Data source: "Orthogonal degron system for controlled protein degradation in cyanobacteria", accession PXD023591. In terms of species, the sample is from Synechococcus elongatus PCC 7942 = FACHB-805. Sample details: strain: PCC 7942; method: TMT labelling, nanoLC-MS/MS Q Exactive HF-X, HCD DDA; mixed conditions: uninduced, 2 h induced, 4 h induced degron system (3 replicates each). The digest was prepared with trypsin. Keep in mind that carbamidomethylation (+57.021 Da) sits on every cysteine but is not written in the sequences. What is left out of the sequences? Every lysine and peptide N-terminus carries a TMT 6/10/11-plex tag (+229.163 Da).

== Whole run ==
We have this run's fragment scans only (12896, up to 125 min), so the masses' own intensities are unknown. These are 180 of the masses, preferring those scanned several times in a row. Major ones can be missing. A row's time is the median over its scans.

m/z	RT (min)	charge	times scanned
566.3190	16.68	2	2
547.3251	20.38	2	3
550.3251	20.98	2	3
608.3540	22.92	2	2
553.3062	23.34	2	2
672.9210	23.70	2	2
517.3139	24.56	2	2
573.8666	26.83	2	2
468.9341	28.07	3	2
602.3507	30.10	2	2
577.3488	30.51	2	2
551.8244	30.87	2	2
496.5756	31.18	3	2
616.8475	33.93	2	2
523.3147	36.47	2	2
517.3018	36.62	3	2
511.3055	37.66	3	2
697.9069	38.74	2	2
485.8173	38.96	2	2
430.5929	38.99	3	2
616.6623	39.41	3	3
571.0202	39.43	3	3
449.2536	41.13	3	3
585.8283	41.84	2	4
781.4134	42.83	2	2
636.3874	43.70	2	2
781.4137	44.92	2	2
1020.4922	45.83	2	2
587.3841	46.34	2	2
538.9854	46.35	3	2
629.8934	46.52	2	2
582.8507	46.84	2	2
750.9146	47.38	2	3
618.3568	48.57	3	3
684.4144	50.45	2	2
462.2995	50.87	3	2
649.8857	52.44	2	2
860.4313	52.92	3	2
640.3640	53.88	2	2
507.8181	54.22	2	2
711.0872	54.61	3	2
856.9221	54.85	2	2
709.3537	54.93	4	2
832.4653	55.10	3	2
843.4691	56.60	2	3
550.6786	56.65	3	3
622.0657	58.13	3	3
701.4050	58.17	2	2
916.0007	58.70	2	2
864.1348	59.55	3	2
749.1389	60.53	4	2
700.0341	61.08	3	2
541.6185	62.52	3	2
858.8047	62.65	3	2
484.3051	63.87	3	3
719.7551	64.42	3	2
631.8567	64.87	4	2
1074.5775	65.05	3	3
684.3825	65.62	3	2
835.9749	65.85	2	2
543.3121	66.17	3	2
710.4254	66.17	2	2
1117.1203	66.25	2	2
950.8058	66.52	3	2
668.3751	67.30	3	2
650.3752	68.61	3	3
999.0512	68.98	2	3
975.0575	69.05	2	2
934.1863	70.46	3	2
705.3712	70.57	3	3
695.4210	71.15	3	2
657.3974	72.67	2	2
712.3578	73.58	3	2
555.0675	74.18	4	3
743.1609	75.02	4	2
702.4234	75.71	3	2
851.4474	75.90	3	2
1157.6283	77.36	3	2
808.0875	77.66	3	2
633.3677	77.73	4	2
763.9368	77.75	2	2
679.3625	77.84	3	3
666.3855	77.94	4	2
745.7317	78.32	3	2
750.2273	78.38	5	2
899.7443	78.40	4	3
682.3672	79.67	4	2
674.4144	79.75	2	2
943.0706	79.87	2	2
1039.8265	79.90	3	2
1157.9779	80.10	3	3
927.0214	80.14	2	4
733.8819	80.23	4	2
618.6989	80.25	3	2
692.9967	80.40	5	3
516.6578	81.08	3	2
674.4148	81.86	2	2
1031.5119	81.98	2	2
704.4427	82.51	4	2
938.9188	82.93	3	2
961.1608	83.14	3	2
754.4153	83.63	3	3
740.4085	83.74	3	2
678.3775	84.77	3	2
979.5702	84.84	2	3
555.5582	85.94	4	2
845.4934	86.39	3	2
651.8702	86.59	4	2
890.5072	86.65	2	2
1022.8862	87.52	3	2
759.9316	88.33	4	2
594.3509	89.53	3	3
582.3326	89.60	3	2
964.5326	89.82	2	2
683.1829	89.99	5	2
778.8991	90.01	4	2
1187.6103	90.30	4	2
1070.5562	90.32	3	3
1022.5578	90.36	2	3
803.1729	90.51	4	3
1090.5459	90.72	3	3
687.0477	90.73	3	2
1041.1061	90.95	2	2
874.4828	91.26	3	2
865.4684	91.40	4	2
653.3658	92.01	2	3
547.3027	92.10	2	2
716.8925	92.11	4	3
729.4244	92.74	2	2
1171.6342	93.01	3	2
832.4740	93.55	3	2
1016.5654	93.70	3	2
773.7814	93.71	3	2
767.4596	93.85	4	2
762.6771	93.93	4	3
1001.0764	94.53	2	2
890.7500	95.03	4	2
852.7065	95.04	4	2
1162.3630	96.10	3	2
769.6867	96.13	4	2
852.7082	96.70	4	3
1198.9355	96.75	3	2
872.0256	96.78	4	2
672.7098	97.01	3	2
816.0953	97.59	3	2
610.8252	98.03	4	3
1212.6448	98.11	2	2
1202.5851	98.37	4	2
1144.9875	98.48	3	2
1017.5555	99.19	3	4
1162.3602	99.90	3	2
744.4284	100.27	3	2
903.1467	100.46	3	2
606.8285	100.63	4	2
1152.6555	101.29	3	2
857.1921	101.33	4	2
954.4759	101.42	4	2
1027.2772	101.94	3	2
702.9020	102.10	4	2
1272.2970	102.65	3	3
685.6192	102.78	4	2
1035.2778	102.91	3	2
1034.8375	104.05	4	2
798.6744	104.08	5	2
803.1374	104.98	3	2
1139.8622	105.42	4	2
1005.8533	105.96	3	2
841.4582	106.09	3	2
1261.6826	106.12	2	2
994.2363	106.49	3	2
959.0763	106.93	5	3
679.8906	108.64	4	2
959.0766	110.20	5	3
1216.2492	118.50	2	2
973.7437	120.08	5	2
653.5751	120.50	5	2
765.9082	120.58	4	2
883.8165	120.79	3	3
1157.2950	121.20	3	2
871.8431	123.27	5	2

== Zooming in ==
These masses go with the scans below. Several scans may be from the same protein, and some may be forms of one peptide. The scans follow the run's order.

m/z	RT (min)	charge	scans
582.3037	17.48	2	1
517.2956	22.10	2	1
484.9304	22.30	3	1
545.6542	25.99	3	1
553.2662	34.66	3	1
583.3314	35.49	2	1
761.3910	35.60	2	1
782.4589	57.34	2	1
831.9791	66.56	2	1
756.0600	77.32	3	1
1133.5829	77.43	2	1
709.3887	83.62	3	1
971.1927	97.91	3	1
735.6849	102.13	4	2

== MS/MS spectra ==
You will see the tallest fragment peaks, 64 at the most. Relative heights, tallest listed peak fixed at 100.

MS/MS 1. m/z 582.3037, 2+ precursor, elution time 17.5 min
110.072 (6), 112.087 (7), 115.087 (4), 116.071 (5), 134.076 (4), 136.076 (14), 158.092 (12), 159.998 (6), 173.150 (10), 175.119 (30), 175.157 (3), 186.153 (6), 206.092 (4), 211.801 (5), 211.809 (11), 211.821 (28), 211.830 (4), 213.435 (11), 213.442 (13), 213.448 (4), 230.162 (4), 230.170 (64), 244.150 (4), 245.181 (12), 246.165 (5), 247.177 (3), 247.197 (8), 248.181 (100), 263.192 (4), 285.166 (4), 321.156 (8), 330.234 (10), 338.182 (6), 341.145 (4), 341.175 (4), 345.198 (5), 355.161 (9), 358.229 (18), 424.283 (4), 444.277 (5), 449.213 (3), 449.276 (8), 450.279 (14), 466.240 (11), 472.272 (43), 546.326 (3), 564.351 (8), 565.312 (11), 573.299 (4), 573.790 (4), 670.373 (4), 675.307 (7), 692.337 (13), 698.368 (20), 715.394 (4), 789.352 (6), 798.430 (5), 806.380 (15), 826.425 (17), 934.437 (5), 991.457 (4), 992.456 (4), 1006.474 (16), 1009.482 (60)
ID: QNPEQYR, probability 0.99
From: Protein Thf1 (thf1, Q31MY4)
Identified fragments: 175.119 y1; 338.182 y2; 466.240 y3; 692.337 y5; 806.380 y6; 358.229 b1; 472.272 b2; 698.368 b4; 826.425 b5; 158.092 y1-NH3; 321.156 y2-NH3; 449.213 y3-NH3; 675.307 y5-NH3; 789.352 y6-NH3; 330.234 a1; 444.277 a2; 670.373 a4; 798.430 a5; 573.299 p-H2O++; 573.790 p-NH3++; 341.145 internal NPE; 355.161 internal PEQ; 112.087 imm(R-NH3); 136.076 imm(Y); 230.170 tag ion

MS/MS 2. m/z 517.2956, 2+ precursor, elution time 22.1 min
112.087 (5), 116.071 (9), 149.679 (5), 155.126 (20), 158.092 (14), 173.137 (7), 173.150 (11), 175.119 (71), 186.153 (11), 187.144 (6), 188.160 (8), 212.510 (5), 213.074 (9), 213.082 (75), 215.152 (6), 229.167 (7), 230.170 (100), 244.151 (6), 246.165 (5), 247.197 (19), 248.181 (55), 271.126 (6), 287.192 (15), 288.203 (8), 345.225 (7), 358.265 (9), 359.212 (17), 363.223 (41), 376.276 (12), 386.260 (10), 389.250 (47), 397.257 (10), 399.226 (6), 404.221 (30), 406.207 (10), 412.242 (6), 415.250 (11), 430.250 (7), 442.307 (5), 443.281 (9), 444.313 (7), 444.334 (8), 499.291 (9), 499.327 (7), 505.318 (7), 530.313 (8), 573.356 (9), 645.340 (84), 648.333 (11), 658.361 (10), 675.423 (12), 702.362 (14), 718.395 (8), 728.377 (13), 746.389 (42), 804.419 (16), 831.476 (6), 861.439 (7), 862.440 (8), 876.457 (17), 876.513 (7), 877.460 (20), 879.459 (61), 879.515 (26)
ID: GVGSDTIR, probability 0.99
From: Protein Thf1 (thf1, Q31MY4)
Identified fragments: 175.119 y1; 288.203 y2; 389.250 y3; 648.333 y6; 287.192 b1; 386.260 b2; 443.281 b3; 530.313 b4; 645.340 b5; 746.389 b6; 158.092 y1-NH3; 728.377 b6-H2O; 358.265 a2; 718.395 a6; 112.087 imm(R-NH3); 230.170 tag ion

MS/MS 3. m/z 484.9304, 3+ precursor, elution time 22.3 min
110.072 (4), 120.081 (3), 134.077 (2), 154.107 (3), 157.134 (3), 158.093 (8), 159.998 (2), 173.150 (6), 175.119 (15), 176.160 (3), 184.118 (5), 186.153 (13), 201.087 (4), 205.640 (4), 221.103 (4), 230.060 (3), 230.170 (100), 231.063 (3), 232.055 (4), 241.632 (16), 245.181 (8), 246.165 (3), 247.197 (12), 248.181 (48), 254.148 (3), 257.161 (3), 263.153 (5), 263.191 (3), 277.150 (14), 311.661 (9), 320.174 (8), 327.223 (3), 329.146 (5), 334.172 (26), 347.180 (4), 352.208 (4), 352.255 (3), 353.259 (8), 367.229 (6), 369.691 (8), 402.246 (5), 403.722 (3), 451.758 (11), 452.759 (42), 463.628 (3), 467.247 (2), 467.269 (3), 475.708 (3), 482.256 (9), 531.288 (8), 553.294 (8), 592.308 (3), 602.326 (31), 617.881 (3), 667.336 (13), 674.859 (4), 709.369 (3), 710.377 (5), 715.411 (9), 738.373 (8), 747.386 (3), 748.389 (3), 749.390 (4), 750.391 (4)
ID: HDANAIAEQVR, probability 0.99
From: Protein Thf1 (thf1, Q31MY4)
Identified fragments: 175.119 y1; 402.246 y3; 531.288 y4; 602.326 y5; 715.411 y6; 367.229 b1; 184.118 b1++; 482.256 b2; 241.632 b2++; 553.294 b3; 277.150 b3++; 667.336 b4; 334.172 b4++; 738.373 b5; 369.691 b5++; 158.093 y1-NH3; 257.161 y2-NH3; 710.377 a5; 329.146 internal AEQ; 110.072 imm(H); 230.170 tag ion

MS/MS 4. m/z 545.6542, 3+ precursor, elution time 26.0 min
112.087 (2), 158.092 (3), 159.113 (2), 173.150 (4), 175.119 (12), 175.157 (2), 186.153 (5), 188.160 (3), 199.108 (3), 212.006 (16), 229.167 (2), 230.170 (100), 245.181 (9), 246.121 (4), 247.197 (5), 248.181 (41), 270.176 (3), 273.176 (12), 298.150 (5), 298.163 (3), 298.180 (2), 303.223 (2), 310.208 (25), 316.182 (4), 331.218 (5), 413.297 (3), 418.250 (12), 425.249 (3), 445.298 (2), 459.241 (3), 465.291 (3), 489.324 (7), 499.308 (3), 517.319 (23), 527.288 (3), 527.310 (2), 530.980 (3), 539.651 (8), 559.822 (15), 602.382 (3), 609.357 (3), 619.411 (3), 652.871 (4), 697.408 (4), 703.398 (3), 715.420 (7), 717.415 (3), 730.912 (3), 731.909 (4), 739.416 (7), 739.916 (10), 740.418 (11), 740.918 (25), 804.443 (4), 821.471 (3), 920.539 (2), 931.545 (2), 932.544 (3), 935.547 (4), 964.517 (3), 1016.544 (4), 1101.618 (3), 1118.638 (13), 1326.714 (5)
ID: TSVPTVSDSKR, probability 0.99
From: Protein Thf1 (thf1, Q31MY4)
Identified fragments: 175.119 y1; 619.411 y3; 310.208 y3++; 821.471 y5; 920.539 y6; 1118.638 y8; 559.822 y8++; 609.357 y9++; 652.871 y10++; 331.218 b1; 418.250 b2; 517.319 b3; 715.420 b5; 1016.544 b8; 158.092 y1-NH3; 602.382 y3-NH3; 717.415 y4-NH3; 804.443 y5-NH3; 1101.618 y8-NH3; 499.308 b3-H2O; 697.408 b5-H2O; 303.223 a1; 489.324 a3; 539.651 p-H2O+++; 112.087 imm(R-NH3); 230.170 tag ion

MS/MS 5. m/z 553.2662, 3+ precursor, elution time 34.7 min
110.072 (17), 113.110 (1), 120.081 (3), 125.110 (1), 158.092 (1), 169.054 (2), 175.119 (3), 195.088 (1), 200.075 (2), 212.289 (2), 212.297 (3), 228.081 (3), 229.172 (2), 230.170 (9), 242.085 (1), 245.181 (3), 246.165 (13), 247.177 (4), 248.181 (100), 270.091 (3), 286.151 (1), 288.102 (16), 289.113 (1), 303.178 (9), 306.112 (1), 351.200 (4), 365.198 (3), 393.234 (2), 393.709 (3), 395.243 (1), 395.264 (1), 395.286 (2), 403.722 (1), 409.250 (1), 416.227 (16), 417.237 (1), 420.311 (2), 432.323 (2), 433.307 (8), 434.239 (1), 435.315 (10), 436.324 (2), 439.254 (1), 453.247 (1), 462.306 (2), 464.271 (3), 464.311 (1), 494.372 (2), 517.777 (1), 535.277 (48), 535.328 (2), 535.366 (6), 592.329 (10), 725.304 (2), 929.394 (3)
ID: YAAGHGFFCDQR, probability 0.99
From: Carboxymethylenebutenolidase (Synpcc7942_0089, Q31S48)
Identified fragments: 175.119 y1; 303.178 y2; 725.304 y5; 929.394 y7; 393.234 b1; 464.271 b2; 592.329 b4; 365.198 b5++; 393.709 b6++; 158.092 y1-NH3; 286.151 y2-NH3; 110.072 imm(H); 120.081 imm(F); 230.170 tag ion

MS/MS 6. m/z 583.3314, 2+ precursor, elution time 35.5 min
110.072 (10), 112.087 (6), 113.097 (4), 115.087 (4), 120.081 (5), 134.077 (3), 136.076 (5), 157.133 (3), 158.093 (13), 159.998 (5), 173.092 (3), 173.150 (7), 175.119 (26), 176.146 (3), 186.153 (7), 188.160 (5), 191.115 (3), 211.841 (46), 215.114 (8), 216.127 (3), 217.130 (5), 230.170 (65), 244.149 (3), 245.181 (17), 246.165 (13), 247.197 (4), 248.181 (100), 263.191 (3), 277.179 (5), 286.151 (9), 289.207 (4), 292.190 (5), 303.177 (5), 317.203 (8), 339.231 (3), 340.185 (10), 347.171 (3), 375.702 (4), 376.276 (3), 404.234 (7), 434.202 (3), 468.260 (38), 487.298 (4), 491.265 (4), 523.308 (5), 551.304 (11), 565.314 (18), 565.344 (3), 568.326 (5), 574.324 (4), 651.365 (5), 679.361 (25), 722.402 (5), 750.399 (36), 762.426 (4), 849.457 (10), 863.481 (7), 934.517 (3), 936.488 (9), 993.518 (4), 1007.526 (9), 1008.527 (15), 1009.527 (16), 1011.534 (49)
ID: SSFQAIAGR, probability 0.99
From: Protein Thf1 (thf1, Q31MY4)
Identified fragments: 175.119 y1; 303.177 y3; 487.298 y5; 762.426 y7; 849.457 y8; 317.203 b1; 404.234 b2; 551.304 b3; 679.361 b4; 750.399 b5; 863.481 b6; 934.517 b7; 158.093 y1-NH3; 215.114 y2-NH3; 286.151 y3-NH3; 289.207 a1; 523.308 a3; 651.365 a4; 722.402 a5; 574.324 p-H2O++; 347.171 internal FQA; 434.202 internal SFQA; 112.087 imm(R-NH3); 120.081 imm(F); 230.170 tag ion

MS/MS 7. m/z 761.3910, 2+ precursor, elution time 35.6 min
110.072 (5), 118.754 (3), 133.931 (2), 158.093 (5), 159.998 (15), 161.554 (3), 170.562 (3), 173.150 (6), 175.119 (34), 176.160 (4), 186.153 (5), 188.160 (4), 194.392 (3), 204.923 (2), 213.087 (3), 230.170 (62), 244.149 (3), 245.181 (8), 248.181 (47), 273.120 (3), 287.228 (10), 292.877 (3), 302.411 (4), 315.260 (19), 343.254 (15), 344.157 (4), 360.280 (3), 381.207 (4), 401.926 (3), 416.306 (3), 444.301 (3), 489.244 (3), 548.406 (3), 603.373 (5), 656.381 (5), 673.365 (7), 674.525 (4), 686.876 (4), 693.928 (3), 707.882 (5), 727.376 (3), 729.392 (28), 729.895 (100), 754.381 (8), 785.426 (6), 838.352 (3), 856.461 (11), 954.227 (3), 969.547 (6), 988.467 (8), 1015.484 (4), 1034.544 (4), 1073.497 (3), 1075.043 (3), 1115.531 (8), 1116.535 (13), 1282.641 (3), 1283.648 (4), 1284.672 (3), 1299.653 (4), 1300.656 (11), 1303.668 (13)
ID: ITM(+15.99)EEAIQADR, probability 0.99
From: Protein Thf1 (thf1, Q31MY4)
Identified fragments: 175.119 y1; 489.244 y4; 673.365 y6; 343.254 b1; 444.301 b2; 158.093 y1-NH3; 273.120 y2-NH3; 344.157 y3-NH3; 1115.531 y10-CH4SO; 656.381 b4-CH4SO; 785.426 b5-CH4SO; 856.461 b6-CH4SO; 969.547 b7-CH4SO; 315.260 a1; 416.306 a2; 729.392 p-CH4SO++; 230.170 tag ion

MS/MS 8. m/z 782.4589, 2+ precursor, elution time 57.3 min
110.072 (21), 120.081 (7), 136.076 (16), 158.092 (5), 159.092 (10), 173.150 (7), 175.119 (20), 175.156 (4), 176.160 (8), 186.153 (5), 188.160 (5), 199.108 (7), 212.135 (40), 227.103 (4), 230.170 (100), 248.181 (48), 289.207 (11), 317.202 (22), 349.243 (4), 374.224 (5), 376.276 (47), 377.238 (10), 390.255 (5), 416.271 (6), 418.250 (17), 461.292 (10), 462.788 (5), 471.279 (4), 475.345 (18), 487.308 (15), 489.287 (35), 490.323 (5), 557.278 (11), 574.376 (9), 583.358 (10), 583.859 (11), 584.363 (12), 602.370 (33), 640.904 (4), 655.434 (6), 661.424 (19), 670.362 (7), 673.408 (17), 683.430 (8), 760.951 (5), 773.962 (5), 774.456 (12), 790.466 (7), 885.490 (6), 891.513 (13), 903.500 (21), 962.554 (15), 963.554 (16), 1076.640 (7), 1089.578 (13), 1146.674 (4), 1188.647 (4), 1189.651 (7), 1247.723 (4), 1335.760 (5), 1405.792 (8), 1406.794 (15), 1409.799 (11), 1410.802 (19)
ID: STAIATEWVK, probability 0.99
From: Carboxymethylenebutenolidase (Synpcc7942_0089, Q31S48)
Identified fragments: 376.276 y1; 475.345 y2; 661.424 y3; 790.466 y4; 891.513 y5; 962.554 y6; 1146.674 y8; 1247.723 y9; 317.202 b1; 418.250 b2; 489.287 b3; 602.370 b4; 673.408 b5; 774.456 b6; 903.500 b7; 1089.578 b8; 1188.647 b9; 471.279 b3-H2O; 584.363 b4-H2O; 885.490 b7-H2O; 289.207 a1; 390.255 a2; 461.292 a3; 574.376 a4; 159.092 imm(W); 230.170 tag ion; 963.554 y6 isotope

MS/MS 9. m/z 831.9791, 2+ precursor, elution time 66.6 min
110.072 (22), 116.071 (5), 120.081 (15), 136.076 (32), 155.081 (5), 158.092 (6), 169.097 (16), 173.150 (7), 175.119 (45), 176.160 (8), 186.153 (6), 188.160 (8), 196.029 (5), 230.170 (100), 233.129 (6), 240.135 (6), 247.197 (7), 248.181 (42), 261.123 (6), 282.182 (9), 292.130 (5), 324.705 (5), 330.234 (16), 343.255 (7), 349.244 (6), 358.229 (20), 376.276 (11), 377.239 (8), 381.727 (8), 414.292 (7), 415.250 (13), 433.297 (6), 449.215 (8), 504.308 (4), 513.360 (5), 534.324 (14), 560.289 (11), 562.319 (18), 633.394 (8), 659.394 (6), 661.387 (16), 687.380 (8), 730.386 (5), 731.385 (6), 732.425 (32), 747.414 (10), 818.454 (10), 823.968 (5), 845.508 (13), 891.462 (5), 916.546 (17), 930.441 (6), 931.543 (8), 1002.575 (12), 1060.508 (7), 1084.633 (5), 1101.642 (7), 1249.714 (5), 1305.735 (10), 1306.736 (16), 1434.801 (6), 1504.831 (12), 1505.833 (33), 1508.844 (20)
ID: QGFVAIAPAIYQR, probability 0.99
From: Carboxymethylenebutenolidase (Synpcc7942_0089, Q31S48)
Identified fragments: 175.119 y1; 747.414 y6; 818.454 y7; 931.543 y8; 1002.575 y9; 1101.642 y10; 1305.735 y12; 358.229 b1; 415.250 b2; 562.319 b3; 661.387 b4; 732.425 b5; 845.508 b6; 916.546 b7; 1084.633 b9; 158.092 y1-NH3; 449.215 y3-NH3; 730.386 y6-NH3; 330.234 a1; 534.324 a3; 633.394 a4; 169.097 internal AP; 240.135 internal APA; 282.182 internal IAP; 292.130 internal YQ; 120.081 imm(F); 136.076 imm(Y); 230.170 tag ion; 1306.736 y12 isotope

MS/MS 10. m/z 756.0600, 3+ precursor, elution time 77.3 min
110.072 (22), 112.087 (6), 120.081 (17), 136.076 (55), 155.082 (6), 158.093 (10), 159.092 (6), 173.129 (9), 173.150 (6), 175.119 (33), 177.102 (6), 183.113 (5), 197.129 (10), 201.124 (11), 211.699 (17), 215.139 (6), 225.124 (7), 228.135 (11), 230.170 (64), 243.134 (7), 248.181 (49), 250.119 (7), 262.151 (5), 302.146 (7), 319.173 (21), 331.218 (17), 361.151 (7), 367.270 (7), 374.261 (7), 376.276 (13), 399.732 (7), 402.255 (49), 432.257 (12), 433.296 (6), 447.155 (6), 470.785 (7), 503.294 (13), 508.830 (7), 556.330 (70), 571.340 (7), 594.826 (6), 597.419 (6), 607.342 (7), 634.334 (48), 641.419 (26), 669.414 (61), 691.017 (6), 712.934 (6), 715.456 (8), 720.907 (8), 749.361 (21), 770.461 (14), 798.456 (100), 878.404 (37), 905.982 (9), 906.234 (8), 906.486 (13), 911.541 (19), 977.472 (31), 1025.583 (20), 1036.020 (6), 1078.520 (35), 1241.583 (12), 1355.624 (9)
ID: TAPGIELNYTVEDMAIGSR, probability 0.99
From: Carboxymethylenebutenolidase (Synpcc7942_0089, Q31S48)
Identified fragments: 175.119 y1; 262.151 y2; 319.173 y3; 432.257 y4; 503.294 y5; 634.334 y6; 749.361 y7; 878.404 y8; 977.472 y9; 1078.520 y10; 1241.583 y11; 1355.624 y12; 331.218 b1; 402.255 b2; 556.330 b4; 669.414 b5; 798.456 b6; 911.541 b7; 1025.583 b8; 158.093 y1-NH3; 302.146 y3-NH3; 374.261 a2; 641.419 a5; 770.461 a6; 155.082 internal PG; 173.129 internal TV-CO; 183.113 internal TV-H2O; 201.124 internal TV; 215.139 internal IE-CO; 225.124 internal IE-H2O; 228.135 internal LN; 243.134 internal IE; 447.155 internal EDMA; 112.087 imm(R-NH3); 136.076 imm(Y); 230.170 tag ion

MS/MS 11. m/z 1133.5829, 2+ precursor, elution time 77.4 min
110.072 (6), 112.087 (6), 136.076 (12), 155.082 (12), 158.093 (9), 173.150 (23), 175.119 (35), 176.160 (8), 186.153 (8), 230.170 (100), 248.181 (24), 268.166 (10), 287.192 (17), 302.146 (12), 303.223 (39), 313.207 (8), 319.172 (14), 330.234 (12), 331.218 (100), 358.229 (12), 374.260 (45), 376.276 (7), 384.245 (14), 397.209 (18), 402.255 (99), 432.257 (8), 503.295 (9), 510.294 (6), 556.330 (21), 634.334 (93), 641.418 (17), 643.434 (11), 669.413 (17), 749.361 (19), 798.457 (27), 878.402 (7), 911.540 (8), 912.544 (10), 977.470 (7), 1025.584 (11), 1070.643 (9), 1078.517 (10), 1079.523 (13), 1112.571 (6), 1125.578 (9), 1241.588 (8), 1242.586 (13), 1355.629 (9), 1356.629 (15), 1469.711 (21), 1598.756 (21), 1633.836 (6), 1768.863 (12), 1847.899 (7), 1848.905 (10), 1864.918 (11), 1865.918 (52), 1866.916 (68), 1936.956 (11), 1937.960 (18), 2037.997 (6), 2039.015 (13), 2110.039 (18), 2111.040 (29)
Same neutral mass as scan 10, in a different charge state and at about the same time. Shared peaks include scan 10's y5, y6, y7, y8, y9, y10, y11 and y12.
ID: TAPGIELNYTVEDMAIGSR, probability 0.99
From: Carboxymethylenebutenolidase (Synpcc7942_0089, Q31S48)
Identified fragments: 175.119 y1; 319.172 y3; 432.257 y4; 503.295 y5; 634.334 y6; 749.361 y7; 878.402 y8; 977.470 y9; 1078.517 y10; 1241.588 y11; 1355.629 y12; 1864.918 y17; 331.218 b1; 402.255 b2; 556.330 b4; 669.413 b5; 798.457 b6; 911.540 b7; 1025.584 b8; 158.093 y1-NH3; 302.146 y3-NH3; 1847.899 y17-NH3; 384.245 b2-H2O; 303.223 a1; 374.260 a2; 641.418 a5; 155.082 internal PG; 268.166 internal PGI; 397.209 internal PGIE; 510.294 internal PGIEL; 112.087 imm(R-NH3); 136.076 imm(Y); 230.170 tag ion; 1079.523 y10 isotope; 1356.629 y12 isotope; 1848.905 y17-NH3 isotope

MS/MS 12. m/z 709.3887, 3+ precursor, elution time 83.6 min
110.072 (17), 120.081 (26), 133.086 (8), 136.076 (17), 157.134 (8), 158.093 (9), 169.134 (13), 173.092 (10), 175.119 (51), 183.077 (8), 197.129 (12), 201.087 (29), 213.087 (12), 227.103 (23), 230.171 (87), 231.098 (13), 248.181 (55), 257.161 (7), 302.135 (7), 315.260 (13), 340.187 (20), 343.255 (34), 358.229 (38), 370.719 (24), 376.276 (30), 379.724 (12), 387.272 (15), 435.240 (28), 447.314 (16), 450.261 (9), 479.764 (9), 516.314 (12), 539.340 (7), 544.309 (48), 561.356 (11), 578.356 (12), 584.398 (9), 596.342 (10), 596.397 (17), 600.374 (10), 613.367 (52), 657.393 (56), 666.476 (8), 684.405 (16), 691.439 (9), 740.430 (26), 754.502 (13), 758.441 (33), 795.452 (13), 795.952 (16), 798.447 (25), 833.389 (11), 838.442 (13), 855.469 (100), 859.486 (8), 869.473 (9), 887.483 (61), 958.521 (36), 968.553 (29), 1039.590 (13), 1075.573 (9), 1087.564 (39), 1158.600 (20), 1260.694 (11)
ID: QWLTEAEALGNAPELVR, probability 0.99
From: Protein Thf1 (thf1, Q31MY4)
Identified fragments: 175.119 y1; 387.272 y3; 516.314 y4; 613.367 y5; 684.405 y6; 798.447 y7; 855.469 y8; 968.553 y9; 1039.590 y10; 358.229 b1; 544.309 b2; 657.393 b3; 758.441 b4; 887.483 b5; 958.521 b6; 1087.564 b7; 1158.600 b8; 158.093 y1-NH3; 257.161 y2-NH3; 596.342 y5-NH3; 838.442 y8-NH3; 740.430 b4-H2O; 869.473 b5-H2O; 859.486 a5; 173.092 internal EA-CO; 183.077 internal EA-H2O; 201.087 internal EA; 213.087 internal TE-H2O; 227.103 internal PE; 231.098 internal TE; 302.135 internal TEA; 340.187 internal PEL; 230.171 tag ion

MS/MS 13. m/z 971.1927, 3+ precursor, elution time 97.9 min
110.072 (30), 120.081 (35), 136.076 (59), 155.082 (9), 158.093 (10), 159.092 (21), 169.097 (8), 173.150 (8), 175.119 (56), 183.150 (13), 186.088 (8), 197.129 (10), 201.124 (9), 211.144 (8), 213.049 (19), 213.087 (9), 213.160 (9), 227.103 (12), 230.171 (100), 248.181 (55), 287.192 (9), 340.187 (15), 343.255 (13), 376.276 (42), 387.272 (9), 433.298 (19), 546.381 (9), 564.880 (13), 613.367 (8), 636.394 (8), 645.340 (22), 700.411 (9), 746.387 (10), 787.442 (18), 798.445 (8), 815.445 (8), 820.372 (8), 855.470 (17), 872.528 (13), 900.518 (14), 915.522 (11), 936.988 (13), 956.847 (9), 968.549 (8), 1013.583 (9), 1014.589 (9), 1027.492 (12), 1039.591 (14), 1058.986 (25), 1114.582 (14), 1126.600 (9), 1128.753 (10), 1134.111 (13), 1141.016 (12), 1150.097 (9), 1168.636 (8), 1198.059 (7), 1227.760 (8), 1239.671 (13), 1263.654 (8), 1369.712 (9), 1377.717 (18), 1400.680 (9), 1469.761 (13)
Compared with scan 12, this peptide measures about 785.41 Da heavier. The peaks in common include that scan's y1, y3, y5, y7, y8, y9 and y10.
ID: GVGSDTIRQWLTEAEALGNAPELVR, probability 0.99
From: Protein Thf1 (thf1, Q31MY4)
Identified fragments: 175.119 y1; 387.272 y3; 613.367 y5; 798.445 y7; 855.470 y8; 968.549 y9; 1039.591 y10; 1168.636 y11; 1239.671 y12; 1469.761 y14; 1134.111 y20++; 1263.654 y23++; 287.192 b1; 645.340 b5; 746.387 b6; 936.988 b15++; 1114.582 b19++; 1150.097 b20++; 158.093 y1-NH3; 1126.600 b9-NH3; 340.187 internal PEL; 159.092 imm(W); 230.171 tag ion

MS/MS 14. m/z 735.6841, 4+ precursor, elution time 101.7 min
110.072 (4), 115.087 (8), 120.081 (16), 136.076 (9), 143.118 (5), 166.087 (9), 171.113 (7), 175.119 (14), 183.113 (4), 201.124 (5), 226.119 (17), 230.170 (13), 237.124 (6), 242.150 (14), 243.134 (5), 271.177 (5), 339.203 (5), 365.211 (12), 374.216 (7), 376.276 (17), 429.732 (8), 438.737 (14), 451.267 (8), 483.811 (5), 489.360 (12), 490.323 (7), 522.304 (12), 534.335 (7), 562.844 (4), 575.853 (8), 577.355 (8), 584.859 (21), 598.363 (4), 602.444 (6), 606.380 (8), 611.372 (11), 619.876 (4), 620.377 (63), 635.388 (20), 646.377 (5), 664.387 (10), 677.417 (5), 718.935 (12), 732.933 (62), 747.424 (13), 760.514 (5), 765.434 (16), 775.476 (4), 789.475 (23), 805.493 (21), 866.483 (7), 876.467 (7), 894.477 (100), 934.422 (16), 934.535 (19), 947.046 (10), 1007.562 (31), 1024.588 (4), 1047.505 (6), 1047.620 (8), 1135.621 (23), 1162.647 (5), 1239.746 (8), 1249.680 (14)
ID: HKELTTAPQLLSDLEAVIAYLR, probability 0.99
From: Carboxymethylenebutenolidase (Synpcc7942_0089, Q31S48)
Identified fragments: 175.119 y1; 451.267 y3; 522.304 y4; 635.388 y5; 805.493 y7; 934.535 y8; 1047.620 y9; 1162.647 y10; 1249.680 y11; 483.811 b4++; 534.335 b5++; 584.859 b6++; 1239.746 b7; 620.377 b7++; 732.933 b9++; 789.475 b10++; 947.046 b13++; 271.177 y2-NH3; 575.853 b6-H2O++; 611.372 b7-H2O++; 143.118 internal AV-CO; 171.113 internal AV; 183.113 internal LS-H2O; 201.124 internal LS; 226.119 internal PQ; 242.150 internal QL; 243.134 internal EL; 339.203 internal PQL; 110.072 imm(H); 136.076 imm(Y); 230.170 tag ion

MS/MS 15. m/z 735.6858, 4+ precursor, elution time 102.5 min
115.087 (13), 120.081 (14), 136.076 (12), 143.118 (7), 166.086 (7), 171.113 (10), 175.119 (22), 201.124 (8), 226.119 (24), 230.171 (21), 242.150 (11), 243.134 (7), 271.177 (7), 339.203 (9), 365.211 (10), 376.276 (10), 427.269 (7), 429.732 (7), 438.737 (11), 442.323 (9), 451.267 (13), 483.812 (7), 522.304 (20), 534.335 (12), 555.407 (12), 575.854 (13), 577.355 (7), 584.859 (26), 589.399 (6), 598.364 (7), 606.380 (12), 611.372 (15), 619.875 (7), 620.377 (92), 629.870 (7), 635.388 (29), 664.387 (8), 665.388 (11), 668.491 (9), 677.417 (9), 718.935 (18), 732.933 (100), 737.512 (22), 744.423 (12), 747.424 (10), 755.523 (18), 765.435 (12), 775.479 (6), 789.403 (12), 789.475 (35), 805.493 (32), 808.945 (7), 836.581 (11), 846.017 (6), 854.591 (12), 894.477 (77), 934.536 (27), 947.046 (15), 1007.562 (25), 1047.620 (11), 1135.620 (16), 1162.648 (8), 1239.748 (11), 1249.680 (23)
The same precursor as scan 14. The peaks in common include scan 14's y3, y4, y5, y7, y8, y9, y10 and y11.
ID: HKELTTAPQLLSDLEAVIAYLR, probability 0.90
From: Carboxymethylenebutenolidase (Synpcc7942_0089, Q31S48)
Identified fragments: 175.119 y1; 451.267 y3; 522.304 y4; 635.388 y5; 805.493 y7; 934.536 y8; 1047.620 y9; 1162.648 y10; 1249.680 y11; 427.269 b3++; 483.812 b4++; 534.335 b5++; 584.859 b6++; 1239.748 b7; 620.377 b7++; 732.933 b9++; 789.475 b10++; 846.017 b11++; 947.046 b13++; 271.177 y2-NH3; 575.854 b6-H2O++; 611.372 b7-H2O++; 143.118 internal AV-CO; 171.113 internal AV; 201.124 internal LS; 226.119 internal PQ; 242.150 internal QL; 243.134 internal EL; 339.203 internal PQL; 136.076 imm(Y); 230.171 tag ion

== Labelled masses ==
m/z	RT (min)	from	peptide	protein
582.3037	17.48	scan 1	QNPEQYR	thf1
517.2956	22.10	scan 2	GVGSDTIR	thf1
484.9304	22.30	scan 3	HDANAIAEQVR	thf1
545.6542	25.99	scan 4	TSVPTVSDSKR	thf1
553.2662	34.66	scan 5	YAAGHGFFCDQR	Carboxymethylenebutenolidase (Q31S48)
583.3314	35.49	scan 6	SSFQAIAGR	thf1
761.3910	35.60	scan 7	ITM(+15.99)EEAIQADR	thf1
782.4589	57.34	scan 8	STAIATEWVK	Carboxymethylenebutenolidase (Q31S48)
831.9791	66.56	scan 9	QGFVAIAPAIYQR	Carboxymethylenebutenolidase (Q31S48)
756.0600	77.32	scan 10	TAPGIELNYTVEDMAIGSR	Carboxymethylenebutenolidase (Q31S48)
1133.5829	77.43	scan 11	TAPGIELNYTVEDMAIGSR	Carboxymethylenebutenolidase (Q31S48)
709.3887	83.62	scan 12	QWLTEAEALGNAPELVR	thf1
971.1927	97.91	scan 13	GVGSDTIRQWLTEAEALGNAPELVR	thf1
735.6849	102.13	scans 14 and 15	HKELTTAPQLLSDLEAVIAYLR	Carboxymethylenebutenolidase (Q31S48)

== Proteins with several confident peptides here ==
- Scans 1, 2, 3, 4, 6, 7, 12 and 13: 8 peptides of Protein Thf1 (thf1, Q31MY4). These scans cover residues 2-12, 86-137 and 205-215 of its 254 residues.
- Scans 5, 8, 9, 10, 11, 14 and 15: 5 peptides of Carboxymethylenebutenolidase (Synpcc7942_0089, Q31S48). These scans cover residues 2-11, 58-111 and 210-221 of its 244 residues.